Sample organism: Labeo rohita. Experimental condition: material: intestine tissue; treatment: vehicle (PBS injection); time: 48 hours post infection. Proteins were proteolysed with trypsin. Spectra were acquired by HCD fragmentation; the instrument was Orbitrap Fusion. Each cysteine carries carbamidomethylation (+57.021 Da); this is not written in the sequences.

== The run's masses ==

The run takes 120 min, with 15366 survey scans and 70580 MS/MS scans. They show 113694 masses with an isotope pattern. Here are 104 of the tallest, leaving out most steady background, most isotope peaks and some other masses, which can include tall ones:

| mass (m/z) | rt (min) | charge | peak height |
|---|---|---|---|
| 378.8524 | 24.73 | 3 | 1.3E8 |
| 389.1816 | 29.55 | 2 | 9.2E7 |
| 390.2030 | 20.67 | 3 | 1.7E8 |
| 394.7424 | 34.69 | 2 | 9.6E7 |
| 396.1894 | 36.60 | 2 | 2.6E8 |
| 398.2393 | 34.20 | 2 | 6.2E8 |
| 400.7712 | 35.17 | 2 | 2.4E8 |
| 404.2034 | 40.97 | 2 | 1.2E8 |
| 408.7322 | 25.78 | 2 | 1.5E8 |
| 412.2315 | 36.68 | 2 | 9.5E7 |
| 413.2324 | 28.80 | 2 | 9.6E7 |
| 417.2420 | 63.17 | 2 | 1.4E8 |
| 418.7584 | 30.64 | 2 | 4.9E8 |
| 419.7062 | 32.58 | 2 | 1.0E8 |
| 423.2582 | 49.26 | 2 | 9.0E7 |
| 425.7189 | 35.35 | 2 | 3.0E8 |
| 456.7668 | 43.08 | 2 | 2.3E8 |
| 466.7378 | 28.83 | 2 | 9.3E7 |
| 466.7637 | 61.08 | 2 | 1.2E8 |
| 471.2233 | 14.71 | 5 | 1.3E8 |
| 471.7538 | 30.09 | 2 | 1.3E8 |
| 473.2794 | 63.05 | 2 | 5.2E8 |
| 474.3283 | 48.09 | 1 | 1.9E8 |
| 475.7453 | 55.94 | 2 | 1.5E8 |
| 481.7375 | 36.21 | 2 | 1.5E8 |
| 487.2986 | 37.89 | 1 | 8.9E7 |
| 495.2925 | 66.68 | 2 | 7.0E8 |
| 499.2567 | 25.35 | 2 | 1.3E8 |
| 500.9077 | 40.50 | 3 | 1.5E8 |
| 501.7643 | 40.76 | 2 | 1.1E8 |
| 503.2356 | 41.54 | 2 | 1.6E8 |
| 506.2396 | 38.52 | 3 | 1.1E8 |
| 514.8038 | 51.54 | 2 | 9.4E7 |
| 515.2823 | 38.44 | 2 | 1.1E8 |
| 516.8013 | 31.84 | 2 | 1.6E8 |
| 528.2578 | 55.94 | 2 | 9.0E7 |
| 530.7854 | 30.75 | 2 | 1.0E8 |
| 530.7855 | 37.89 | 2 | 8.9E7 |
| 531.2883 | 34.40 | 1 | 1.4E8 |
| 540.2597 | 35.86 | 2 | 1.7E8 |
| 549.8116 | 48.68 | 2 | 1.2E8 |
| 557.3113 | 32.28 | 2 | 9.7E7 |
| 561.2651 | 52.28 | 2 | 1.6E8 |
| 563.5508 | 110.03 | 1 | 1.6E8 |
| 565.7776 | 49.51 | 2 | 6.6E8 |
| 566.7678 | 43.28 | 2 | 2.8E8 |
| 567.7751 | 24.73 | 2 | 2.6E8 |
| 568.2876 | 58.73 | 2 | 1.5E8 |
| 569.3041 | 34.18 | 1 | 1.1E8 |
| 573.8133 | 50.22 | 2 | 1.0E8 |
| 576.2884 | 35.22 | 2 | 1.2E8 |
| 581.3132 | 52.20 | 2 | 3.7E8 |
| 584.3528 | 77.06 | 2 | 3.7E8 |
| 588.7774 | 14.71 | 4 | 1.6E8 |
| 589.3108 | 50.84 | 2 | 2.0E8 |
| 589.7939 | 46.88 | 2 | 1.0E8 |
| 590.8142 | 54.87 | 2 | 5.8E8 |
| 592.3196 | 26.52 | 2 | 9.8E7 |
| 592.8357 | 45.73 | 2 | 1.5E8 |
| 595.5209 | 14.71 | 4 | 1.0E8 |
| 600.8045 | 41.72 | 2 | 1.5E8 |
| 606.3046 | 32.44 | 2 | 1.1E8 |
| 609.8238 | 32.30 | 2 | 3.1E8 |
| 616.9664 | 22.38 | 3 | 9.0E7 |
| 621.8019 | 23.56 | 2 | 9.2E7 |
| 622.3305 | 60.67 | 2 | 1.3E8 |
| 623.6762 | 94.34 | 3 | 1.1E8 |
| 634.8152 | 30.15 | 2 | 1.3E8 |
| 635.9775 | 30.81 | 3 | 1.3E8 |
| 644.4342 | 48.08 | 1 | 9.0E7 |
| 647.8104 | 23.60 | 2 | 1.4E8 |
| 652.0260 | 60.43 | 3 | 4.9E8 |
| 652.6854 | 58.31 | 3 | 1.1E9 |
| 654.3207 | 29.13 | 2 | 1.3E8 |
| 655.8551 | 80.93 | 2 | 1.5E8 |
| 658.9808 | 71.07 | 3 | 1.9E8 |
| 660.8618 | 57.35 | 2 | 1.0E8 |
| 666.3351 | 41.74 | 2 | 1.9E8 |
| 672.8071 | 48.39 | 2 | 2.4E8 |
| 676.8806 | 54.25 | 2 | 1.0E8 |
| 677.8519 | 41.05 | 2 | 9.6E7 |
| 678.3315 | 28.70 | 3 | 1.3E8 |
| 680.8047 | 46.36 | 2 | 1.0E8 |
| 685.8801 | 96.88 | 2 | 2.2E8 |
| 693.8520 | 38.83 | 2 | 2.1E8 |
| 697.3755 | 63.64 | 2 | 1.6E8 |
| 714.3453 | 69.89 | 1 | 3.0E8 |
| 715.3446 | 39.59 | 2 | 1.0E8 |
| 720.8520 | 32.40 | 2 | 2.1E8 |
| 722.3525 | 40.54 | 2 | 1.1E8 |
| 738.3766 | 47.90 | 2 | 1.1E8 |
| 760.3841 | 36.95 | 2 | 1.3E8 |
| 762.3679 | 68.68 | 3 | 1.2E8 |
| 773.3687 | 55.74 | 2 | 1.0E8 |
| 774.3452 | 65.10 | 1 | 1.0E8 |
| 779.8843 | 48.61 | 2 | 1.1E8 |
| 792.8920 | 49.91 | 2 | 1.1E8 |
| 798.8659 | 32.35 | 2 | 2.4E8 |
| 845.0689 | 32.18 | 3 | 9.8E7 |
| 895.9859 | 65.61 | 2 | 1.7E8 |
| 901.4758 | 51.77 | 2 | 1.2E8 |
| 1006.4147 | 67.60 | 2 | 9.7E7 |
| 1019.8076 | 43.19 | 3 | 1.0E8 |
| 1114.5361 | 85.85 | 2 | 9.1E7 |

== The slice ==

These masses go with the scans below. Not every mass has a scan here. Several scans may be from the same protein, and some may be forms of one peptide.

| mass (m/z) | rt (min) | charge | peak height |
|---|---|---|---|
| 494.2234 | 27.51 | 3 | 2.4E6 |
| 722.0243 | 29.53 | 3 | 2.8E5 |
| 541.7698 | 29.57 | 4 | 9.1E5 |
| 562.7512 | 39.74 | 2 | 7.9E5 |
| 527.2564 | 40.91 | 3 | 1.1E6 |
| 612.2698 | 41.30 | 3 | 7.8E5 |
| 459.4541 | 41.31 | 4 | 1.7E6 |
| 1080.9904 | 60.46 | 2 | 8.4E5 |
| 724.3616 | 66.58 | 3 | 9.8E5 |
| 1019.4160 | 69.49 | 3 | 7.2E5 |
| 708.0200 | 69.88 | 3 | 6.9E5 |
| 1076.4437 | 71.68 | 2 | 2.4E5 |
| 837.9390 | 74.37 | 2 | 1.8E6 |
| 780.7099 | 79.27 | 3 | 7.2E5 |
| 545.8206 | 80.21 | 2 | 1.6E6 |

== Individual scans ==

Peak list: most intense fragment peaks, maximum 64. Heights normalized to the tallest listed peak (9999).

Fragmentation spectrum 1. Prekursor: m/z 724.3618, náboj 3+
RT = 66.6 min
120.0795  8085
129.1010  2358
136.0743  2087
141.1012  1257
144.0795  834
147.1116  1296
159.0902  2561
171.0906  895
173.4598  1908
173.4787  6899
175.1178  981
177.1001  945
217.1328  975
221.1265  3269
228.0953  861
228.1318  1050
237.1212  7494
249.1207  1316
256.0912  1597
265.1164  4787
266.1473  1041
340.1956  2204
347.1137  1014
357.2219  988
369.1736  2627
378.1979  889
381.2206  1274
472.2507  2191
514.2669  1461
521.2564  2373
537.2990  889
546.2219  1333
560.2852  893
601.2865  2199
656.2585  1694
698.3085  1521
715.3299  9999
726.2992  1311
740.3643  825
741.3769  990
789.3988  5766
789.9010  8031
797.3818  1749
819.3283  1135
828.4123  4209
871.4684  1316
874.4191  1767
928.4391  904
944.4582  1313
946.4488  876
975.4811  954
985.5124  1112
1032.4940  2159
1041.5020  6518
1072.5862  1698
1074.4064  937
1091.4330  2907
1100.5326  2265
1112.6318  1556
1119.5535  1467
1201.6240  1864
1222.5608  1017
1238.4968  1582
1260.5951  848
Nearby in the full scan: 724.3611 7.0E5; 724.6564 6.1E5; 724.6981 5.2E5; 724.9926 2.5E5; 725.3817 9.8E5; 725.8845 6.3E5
What each peak is: y1 = 147.1116 | y3 = 381.2206 | y8 = 740.3643 | y9 = 797.3818 | y10 = 944.4582 | y11 = 1041.5020 | y11^2 = 521.2564 | y17^2 = 789.3988 | b2 = 265.1164 | b3 = 378.1979 | b9 = 946.4488 | y1-18 = 129.1010 | b9-18 = 928.4391 | a2 = 237.1212 | internal PPA = 266.1473 | internal PPASLA = 537.2990 | Imm-F = 120.0795 | Imm-Y = 136.0743 | y17^2+i = 789.9010
Sequence: TYITDPPASLAPFGGGSSAPHK
Chance of being right: 90%
Probable co-eluting peptide: WCDNFPIANGPR, 2+, precursor 723.83. Ions: y1 = 175.1178 | b2 = 347.1137 | y5 = 514.2669 | y8 = 871.4684 | y9 = 985.5124 | y10 = 1100.5326

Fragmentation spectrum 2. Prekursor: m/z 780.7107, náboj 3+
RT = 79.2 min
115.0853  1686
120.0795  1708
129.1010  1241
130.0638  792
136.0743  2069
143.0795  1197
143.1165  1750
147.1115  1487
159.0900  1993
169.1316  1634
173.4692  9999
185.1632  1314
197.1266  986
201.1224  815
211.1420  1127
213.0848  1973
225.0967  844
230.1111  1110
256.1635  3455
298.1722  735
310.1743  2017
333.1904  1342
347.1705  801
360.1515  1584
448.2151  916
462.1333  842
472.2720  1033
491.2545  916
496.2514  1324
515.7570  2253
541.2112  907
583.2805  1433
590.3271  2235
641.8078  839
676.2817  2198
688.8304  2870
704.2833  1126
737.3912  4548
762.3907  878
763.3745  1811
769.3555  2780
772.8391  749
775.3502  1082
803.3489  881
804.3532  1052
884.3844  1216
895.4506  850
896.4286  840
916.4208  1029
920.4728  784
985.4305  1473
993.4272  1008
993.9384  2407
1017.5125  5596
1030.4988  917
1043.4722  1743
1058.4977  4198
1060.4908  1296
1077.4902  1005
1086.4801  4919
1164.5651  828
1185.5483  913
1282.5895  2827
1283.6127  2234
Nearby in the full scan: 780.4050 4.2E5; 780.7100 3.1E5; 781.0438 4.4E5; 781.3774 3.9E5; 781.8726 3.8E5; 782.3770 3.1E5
What each peak is: y1 = 147.1115 | y2 = 310.1743 | y3 = 496.2514 | y4 = 583.2805 | y5 = 769.3555 | y6 = 884.3844 | y7 = 985.4305 | y8 = 1086.4801 | y9 = 1185.5483 | y10 = 1282.5895 | y10^2 = 641.8078 | y16^2 = 993.4272 | b2 = 143.0795 | b3 = 256.1635 | b9^2 = 448.2151 | b10 = 1058.4977 | y1-18 = 129.1010 | a2 = 115.0853 | a10 = 1030.4988 | internal PVT = 298.1722 | Imm-Y = 136.0743 | Imm-W = 159.0900
Sequence: AALVCVSHGYPVTTDWSWYK
Chance of being right: 99%

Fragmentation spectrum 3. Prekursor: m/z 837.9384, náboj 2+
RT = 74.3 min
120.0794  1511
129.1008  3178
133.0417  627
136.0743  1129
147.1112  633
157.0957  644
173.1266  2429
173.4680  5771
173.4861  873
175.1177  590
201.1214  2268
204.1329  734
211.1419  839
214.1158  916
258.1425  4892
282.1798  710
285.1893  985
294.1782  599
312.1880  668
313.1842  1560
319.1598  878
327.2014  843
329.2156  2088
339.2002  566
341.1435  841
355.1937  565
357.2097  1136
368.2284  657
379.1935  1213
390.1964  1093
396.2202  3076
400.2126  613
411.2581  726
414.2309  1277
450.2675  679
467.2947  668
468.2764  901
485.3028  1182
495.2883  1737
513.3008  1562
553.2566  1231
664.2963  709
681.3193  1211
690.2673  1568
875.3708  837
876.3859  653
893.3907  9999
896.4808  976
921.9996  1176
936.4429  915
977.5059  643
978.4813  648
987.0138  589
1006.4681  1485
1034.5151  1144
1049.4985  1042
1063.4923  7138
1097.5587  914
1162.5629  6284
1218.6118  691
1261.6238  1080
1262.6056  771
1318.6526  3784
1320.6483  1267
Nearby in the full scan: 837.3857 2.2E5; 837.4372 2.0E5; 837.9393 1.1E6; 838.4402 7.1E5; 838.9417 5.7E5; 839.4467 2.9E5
What each peak is: y1 = 147.1112 | y2 = 204.1329 | y3 = 319.1598 | y4 = 390.1964 | y5 = 553.2566 | y6 = 681.3193 | y8 = 893.3907 | y9 = 1006.4681 | y10 = 1063.4923 | y11 = 1162.5629 | y12 = 1261.6238 | y13 = 1318.6526 | b2 = 201.1214 | b3 = 258.1425 | b4 = 357.2097 | b5 = 414.2309 | b6 = 513.3008 | y1-18 = 129.1008 | b4-18 = 339.2002 | b5-18 = 396.2202 | b6-18 = 495.2883 | a2 = 173.1266 | a4 = 329.2156 | a6 = 485.3028 | internal GV = 157.0957 | internal LP = 211.1419 | internal GVG = 214.1158 | internal GVGV = 313.1842 | internal LGVG = 327.2014 | internal PDQ = 341.1435 | internal PDQYAD = 690.2673 | Imm-Y = 136.0743
Sequence: SLGVGVVGLPDQYADGK
Chance of being right: 99%

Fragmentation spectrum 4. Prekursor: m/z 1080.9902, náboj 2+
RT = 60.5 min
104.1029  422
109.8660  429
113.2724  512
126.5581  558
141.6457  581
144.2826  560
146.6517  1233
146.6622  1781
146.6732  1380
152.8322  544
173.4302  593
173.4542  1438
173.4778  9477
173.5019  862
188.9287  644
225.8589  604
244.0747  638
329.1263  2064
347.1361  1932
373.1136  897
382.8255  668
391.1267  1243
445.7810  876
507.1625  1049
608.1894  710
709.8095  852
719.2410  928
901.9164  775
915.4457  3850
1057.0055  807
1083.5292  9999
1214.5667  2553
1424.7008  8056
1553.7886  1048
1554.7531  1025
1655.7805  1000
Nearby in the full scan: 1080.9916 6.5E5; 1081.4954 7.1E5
What each peak is: y8 = 915.4457 | y10 = 1083.5292 | y11 = 1214.5667 | y13 = 1424.7008 | b3 = 347.1361 | b4 = 507.1625 | b3-18 = 329.1263 | b6-18 = 719.2410
Sequence: CSVCTEPIMPAPGQEETVR
Chance of being right: 90%

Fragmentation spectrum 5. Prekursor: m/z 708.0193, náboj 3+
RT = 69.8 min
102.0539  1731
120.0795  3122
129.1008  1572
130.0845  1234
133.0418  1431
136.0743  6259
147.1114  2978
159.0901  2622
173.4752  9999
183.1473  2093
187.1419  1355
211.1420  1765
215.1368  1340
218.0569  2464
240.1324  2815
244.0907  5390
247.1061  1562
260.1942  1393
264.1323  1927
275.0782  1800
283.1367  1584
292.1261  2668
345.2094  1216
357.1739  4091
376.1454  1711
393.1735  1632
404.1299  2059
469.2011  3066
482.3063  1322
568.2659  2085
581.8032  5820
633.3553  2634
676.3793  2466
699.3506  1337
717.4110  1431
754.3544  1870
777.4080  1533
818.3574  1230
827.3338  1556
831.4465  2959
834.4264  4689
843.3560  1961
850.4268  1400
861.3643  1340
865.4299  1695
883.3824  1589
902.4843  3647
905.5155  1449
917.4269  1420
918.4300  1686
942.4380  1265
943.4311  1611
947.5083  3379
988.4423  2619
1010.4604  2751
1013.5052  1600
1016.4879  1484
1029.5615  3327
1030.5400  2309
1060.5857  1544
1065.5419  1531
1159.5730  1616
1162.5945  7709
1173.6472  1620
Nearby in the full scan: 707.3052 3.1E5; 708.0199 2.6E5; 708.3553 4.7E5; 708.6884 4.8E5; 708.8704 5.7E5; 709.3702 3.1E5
What each peak is: y1 = 147.1114 | y4 = 482.3063 | y7 = 905.5155 | y8 = 1065.5419 | y9 = 1162.5945 | y9^2 = 581.8032 | y15^2 = 865.4299 | b2 = 292.1261 | b3 = 393.1735 | b8 = 861.3643 | y1-18 = 129.1008 | y1-17 = 130.0845 | b3-17 = 376.1454 | b8-18 = 843.3560 | a2 = 264.1323 | internal PGQ = 283.1367 | internal PGQGE = 469.2011 | internal PGQGEV = 568.2659 | internal PCYFIH = 818.3574 | Imm-E = 102.0539 | Imm-F = 120.0795 | Imm-C(cam) = 133.0418 | Imm-Y = 136.0743
Sequence: QYTPGQGEVPCYFIHVVK
Chance of being right: 90%
Probable co-eluting peptide: DQLLLGPTYATPK, 2+, precursor 708.89. Ions: b2 = 244.0907 | y3 = 345.2094 | b3 = 357.1739 | y7 = 777.4080 | y8 = 834.4264 | y9 = 947.5083 | y10 = 1060.5857

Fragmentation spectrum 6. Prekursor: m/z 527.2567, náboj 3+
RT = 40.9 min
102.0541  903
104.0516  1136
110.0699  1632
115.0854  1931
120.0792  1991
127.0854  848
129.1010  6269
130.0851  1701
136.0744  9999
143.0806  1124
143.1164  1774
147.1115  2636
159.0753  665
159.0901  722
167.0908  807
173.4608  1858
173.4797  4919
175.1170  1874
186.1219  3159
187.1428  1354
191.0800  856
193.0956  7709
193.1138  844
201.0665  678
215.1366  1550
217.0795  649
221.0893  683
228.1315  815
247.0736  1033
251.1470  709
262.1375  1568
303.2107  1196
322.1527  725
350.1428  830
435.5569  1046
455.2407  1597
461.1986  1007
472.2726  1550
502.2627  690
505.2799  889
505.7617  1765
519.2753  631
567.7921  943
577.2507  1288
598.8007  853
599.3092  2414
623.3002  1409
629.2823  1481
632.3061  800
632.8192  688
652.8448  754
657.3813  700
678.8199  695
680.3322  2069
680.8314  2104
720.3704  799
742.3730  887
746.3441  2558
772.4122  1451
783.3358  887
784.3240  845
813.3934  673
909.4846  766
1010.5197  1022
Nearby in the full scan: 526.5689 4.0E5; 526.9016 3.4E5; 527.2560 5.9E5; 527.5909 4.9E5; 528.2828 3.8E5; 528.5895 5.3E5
What each peak is: y1 = 147.1115 | y2 = 262.1375 | y4 = 472.2726 | y6 = 657.3813 | y7 = 772.4122 | y8^2 = 455.2407 | y9 = 1010.5197 | y9^2 = 505.7617 | y10^2 = 598.8007 | y11^2 = 680.3322 | b2 = 221.0893 | y1-18 = 129.1010 | y1-17 = 130.0851 | a2 = 193.0956 | Imm-H = 110.0699 | Imm-Y = 136.0744 | Imm-W = 159.0901 | y11^2+i = 680.8314
Sequence: GYYWTHN[Deamidated]GKPIDK
Chance of being right: 99%

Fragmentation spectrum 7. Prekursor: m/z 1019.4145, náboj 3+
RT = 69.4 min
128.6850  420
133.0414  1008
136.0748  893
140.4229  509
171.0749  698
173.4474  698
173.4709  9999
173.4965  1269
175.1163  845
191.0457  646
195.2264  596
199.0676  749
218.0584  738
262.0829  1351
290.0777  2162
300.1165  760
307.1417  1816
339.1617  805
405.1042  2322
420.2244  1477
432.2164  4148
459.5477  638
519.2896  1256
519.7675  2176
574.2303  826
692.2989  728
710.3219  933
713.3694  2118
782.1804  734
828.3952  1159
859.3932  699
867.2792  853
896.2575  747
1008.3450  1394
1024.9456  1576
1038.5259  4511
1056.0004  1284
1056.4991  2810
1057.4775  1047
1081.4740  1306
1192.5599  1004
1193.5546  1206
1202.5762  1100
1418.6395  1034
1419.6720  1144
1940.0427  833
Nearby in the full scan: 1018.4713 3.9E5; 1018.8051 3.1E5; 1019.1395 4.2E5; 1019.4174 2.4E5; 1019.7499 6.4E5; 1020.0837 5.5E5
What each peak is: y2 = 307.1417 | y3 = 420.2244 | y4 = 519.2896 | y6 = 713.3694 | y7 = 828.3952 | y9 = 1038.5259 | y9^2 = 519.7675 | y12 = 1418.6395 | y18^2 = 1024.9456 | y19^2 = 1081.4740 | b2 = 290.0777 | b3 = 405.1042 | b6 = 782.1804 | b8 = 1008.3450 | a1 = 133.0414 | a2 = 262.0829 | internal CG = 218.0584 | Imm-Y = 136.0748
Sequence: CEDCGCLLSEGDNQGCYPLDGHVLCK
Chance of being right: 90%

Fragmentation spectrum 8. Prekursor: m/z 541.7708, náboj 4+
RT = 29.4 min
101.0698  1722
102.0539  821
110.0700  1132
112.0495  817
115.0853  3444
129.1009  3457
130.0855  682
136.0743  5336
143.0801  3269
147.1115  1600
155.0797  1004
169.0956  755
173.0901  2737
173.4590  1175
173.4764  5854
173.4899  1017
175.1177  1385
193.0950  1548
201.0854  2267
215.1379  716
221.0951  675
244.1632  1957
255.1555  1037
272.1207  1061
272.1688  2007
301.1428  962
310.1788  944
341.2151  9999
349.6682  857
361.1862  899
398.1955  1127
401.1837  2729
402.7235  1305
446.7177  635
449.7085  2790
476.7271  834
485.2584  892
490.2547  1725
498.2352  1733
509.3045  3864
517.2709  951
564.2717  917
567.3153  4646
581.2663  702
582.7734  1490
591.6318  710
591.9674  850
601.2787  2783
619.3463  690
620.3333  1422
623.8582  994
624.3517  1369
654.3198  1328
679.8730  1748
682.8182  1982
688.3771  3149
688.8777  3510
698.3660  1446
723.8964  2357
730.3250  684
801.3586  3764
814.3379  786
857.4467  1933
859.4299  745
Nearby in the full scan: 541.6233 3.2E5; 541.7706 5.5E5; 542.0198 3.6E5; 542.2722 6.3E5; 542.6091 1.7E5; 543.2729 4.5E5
What each peak is: y1 = 147.1115 | y2 = 244.1632 | y3 = 341.2151 | y5 = 509.3045 | y5^2 = 255.1555 | y8 = 857.4467 | b2 = 201.0854 | b7 = 730.3250 | b8 = 801.3586 | b8^2 = 401.1837 | b9^2 = 449.7085 | b10^2 = 498.2352 | b14^2 = 682.8182 | y1-18 = 129.1009 | y1-17 = 130.0855 | y6-17 = 620.3333 | b12-18^2 = 581.2663 | a2 = 173.0901 | internal AA-28 = 115.0853 | internal AA = 143.0801 | internal AP = 169.0956 | internal PPPSQG = 564.2717 | internal PSHHAA = 601.2787 | Imm-Q = 101.0698 | Imm-E = 102.0539 | Imm-H = 110.0700 | Imm-Y = 136.0743
Sequence: AEPSHHAAPPPSQGYQPAPPK
Chance of being right: 99%

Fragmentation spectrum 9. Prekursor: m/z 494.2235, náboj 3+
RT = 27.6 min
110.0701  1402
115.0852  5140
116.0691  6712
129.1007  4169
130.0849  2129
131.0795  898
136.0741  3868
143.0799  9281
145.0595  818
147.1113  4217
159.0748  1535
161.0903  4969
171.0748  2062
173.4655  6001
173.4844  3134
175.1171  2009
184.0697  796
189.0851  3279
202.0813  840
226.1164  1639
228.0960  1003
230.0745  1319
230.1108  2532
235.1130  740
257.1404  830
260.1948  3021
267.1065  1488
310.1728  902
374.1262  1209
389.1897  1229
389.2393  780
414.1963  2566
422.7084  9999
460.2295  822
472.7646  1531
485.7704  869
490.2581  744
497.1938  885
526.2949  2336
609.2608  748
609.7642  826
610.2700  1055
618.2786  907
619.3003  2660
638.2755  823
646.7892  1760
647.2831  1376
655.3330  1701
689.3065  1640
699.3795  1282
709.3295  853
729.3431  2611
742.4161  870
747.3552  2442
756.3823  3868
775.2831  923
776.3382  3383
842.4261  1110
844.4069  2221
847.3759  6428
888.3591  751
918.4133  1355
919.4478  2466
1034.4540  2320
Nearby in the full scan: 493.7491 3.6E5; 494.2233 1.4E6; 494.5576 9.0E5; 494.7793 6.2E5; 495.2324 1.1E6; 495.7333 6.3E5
What each peak is: y1 = 147.1113 | y2 = 260.1948 | y3 = 389.2393 | y4 = 526.2949 | y5 = 655.3330 | y6 = 756.3823 | y7 = 919.4478 | y7^2 = 460.2295 | y8 = 1034.4540 | y10^2 = 618.2786 | y11^2 = 646.7892 | b2 = 189.0851 | y1-18 = 129.1007 | y1-17 = 130.0849 | y10-18^2 = 609.2608 | y10-17^2 = 609.7642 | y11-17^2 = 638.2755 | b2-18 = 171.0748 | b3-18 = 228.0960 | a2 = 161.0903 | internal GSND = 374.1262 | internal TEHE = 497.1938 | Imm-H = 110.0701 | Imm-Y = 136.0741 | y10-17^2+i = 610.2700
Sequence: STGSNDYTEHEIK
Chance of being right: 99%

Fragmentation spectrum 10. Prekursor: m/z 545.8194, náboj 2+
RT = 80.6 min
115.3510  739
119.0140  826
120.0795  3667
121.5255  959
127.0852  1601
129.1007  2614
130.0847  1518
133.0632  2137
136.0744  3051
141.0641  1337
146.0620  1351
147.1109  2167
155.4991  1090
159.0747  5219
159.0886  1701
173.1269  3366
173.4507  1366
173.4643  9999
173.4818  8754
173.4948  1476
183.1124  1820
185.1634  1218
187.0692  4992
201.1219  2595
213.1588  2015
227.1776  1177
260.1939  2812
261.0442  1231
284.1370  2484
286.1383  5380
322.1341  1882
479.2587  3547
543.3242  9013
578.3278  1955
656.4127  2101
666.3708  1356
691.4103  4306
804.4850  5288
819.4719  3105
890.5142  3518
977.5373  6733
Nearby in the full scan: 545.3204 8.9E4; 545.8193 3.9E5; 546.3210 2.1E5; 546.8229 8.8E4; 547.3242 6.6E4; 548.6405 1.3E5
What each peak is: y1 = 147.1109 | y2 = 260.1939 | y4 = 543.3242 | y5 = 656.4127 | y6 = 819.4719 | y7 = 890.5142 | y8 = 977.5373 | b2 = 201.1219 | y1-18 = 129.1007 | y1-17 = 130.0847 | b2-18 = 183.1124 | a2 = 173.1269 | Imm-Y = 136.0744 | Imm-W = 159.0886
Sequence: ISAYLPWIK
Chance of being right: 99%
Probable co-eluting peptide: DAVLLVFANK, 2+, precursor 545.32. Ions: b2 = 187.0692 | b3 = 286.1383 | y4 = 479.2587 | y5 = 578.3278 | y6 = 691.4103

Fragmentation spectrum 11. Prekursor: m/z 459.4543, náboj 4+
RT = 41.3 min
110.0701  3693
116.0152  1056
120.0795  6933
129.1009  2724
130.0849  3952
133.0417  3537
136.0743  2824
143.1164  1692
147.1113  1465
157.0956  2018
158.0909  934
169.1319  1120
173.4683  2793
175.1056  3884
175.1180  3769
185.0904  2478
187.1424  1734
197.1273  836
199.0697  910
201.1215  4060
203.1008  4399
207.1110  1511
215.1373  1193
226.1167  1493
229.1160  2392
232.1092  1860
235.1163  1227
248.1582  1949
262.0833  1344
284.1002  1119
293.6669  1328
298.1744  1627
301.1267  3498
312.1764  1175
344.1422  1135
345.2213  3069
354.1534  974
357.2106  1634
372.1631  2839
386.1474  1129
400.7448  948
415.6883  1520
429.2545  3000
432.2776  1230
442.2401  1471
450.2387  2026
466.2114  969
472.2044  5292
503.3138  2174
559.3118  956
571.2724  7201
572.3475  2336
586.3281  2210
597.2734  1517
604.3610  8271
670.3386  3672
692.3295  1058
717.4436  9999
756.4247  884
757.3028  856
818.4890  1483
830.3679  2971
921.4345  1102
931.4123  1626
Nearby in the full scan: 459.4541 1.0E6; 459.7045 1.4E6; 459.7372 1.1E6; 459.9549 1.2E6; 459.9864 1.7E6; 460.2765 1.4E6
What each peak is: y1 = 175.1180 | y2 = 312.1764 | y3 = 472.2044 | y4 = 571.2724 | y5 = 670.3386 | y6 = 830.3679 | y6^2 = 415.6883 | y7 = 931.4123 | y7^2 = 466.2114 | b3 = 372.1631 | b5 = 597.2734 | b6 = 757.3028 | y1-17 = 158.0909 | b3-18 = 354.1534 | a2 = 207.1110 | internal PQC = 386.1474 | Imm-H = 110.0701 | Imm-F = 120.0795 | Imm-C(cam) = 133.0417 | Imm-Y = 136.0743
Sequence: AYHPQCFTCVVCHR
Chance of being right: 99%

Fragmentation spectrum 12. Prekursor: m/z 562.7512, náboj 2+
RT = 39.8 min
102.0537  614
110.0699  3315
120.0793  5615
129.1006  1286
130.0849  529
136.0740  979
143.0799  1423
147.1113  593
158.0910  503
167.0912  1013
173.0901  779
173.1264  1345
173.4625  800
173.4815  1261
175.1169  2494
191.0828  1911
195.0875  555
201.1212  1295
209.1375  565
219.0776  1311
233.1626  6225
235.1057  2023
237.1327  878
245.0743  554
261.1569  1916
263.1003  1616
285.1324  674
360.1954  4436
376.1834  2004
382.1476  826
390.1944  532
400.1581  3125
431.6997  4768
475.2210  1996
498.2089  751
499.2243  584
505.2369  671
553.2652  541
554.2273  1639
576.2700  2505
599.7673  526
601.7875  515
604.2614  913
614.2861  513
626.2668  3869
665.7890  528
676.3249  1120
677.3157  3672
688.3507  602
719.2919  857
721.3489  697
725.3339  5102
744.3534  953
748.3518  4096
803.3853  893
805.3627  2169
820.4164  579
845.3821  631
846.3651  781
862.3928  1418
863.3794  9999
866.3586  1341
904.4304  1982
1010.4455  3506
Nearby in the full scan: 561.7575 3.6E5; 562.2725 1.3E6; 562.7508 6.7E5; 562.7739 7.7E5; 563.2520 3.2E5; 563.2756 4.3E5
What each peak is: y1 = 175.1169 | y3 = 498.2089 | y4 = 626.2668 | y5 = 725.3339 | y6 = 862.3928 | y6^2 = 431.6997 | y7^2 = 505.2369 | b2 = 263.1003 | b3 = 400.1581 | b4 = 499.2243 | y1-17 = 158.0910 | b3-18 = 382.1476 | a2 = 235.1057 | precursor-17^2 = 554.2273 | Imm-H = 110.0699 | Imm-F = 120.0793 | Imm-Y = 136.0740
Sequence: DFHVQCYR
Chance of being right: 99%

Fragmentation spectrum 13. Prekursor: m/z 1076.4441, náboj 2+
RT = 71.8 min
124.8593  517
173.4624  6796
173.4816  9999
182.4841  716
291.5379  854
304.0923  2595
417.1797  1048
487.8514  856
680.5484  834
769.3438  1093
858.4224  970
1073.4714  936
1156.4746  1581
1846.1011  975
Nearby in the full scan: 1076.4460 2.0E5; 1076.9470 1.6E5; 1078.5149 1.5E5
What each peak is: y7 = 769.3438 | y11 = 1156.4746 | b3 = 304.0923 | b4 = 417.1797
Sequence: DMGLYQCQGNSEMGFATDK
Chance of being right: 60%

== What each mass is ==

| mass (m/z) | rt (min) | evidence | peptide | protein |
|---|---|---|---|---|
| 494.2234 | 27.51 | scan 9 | STGSNDYTEHEIK | Basigin isoform X1 (A0A498NT52) |
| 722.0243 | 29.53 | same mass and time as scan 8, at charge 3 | AEPSHHAAPPPSQGYQPAPPK | Lipoma-preferred partner-like protein (A0A498MKU3) |
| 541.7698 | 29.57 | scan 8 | AEPSHHAAPPPSQGYQPAPPK | Lipoma-preferred partner-like protein (A0A498MKU3) |
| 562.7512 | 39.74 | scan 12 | DFHVQCYR | Lipoma-preferred partner-like protein (A0A498MKU3) |
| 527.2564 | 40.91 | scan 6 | GYYWTHN[Deamidated]GKPIDK | Basigin isoform X1 (A0A498NT52) |
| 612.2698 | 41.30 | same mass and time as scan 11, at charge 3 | AYHPQCFTCVVCHR | Lipoma-preferred partner-like protein (A0A498MKU3) |
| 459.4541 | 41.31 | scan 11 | AYHPQCFTCVVCHR | Lipoma-preferred partner-like protein (A0A498MKU3) |
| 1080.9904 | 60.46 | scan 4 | CSVCTEPIMPAPGQEETVR | Lipoma-preferred partner-like protein (A0A498MKU3) |
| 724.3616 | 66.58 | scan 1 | TYITDPPASLAPFGGGSSAPHK | Lipoma-preferred partner-like protein (A0A498MKU3) |
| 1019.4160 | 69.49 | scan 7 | CEDCGCLLSEGDNQGCYPLDGHVLCK | Lipoma-preferred partner-like protein (A0A498MKU3) |
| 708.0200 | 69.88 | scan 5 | QYTPGQGEVPCYFIHVVK | Glycine N-methyltransferase (A0ABQ8LXI7) |
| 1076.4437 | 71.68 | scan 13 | DMGLYQCQGNSEMGFATDK (uncertain) | Basigin isoform X1 (A0A498NT52), if the peptide is right |
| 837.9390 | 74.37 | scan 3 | SLGVGVVGLPDQYADGK | Glycine N-methyltransferase (A0ABQ8LXI7) |
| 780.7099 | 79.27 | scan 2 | AALVCVSHGYPVTTDWSWYK | Basigin isoform X1 (A0A498NT52) |
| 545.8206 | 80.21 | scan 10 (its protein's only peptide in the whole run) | ISAYLPWIK | Granzyme B(G,H) (A0ABQ8L2G3) (rests on one peptide) |

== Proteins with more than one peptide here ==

- Scans 1, 4, 7, 8, 11 and 12: 6 peptides of Lipoma-preferred partner-like protein (ROHU_025749, A0A498MKU3). These scans cover residues 313-333, 335-356, 464-477, 506-524 and 531-564 of its 582 residues.
- Scans 2, 6 and 9: 3 peptides of Basigin isoform X1 (ROHU_003888, A0A498NT52). These scans cover residues 139-151, 154-166 and 213-232 of its 361 residues. Scan 13 may belong here too.
- Scans 3 and 5: 2 peptides of Glycine N-methyltransferase (H4Q32_011432, A0ABQ8LXI7). These scans cover residues 10-26 and 255-272 of its 275 residues.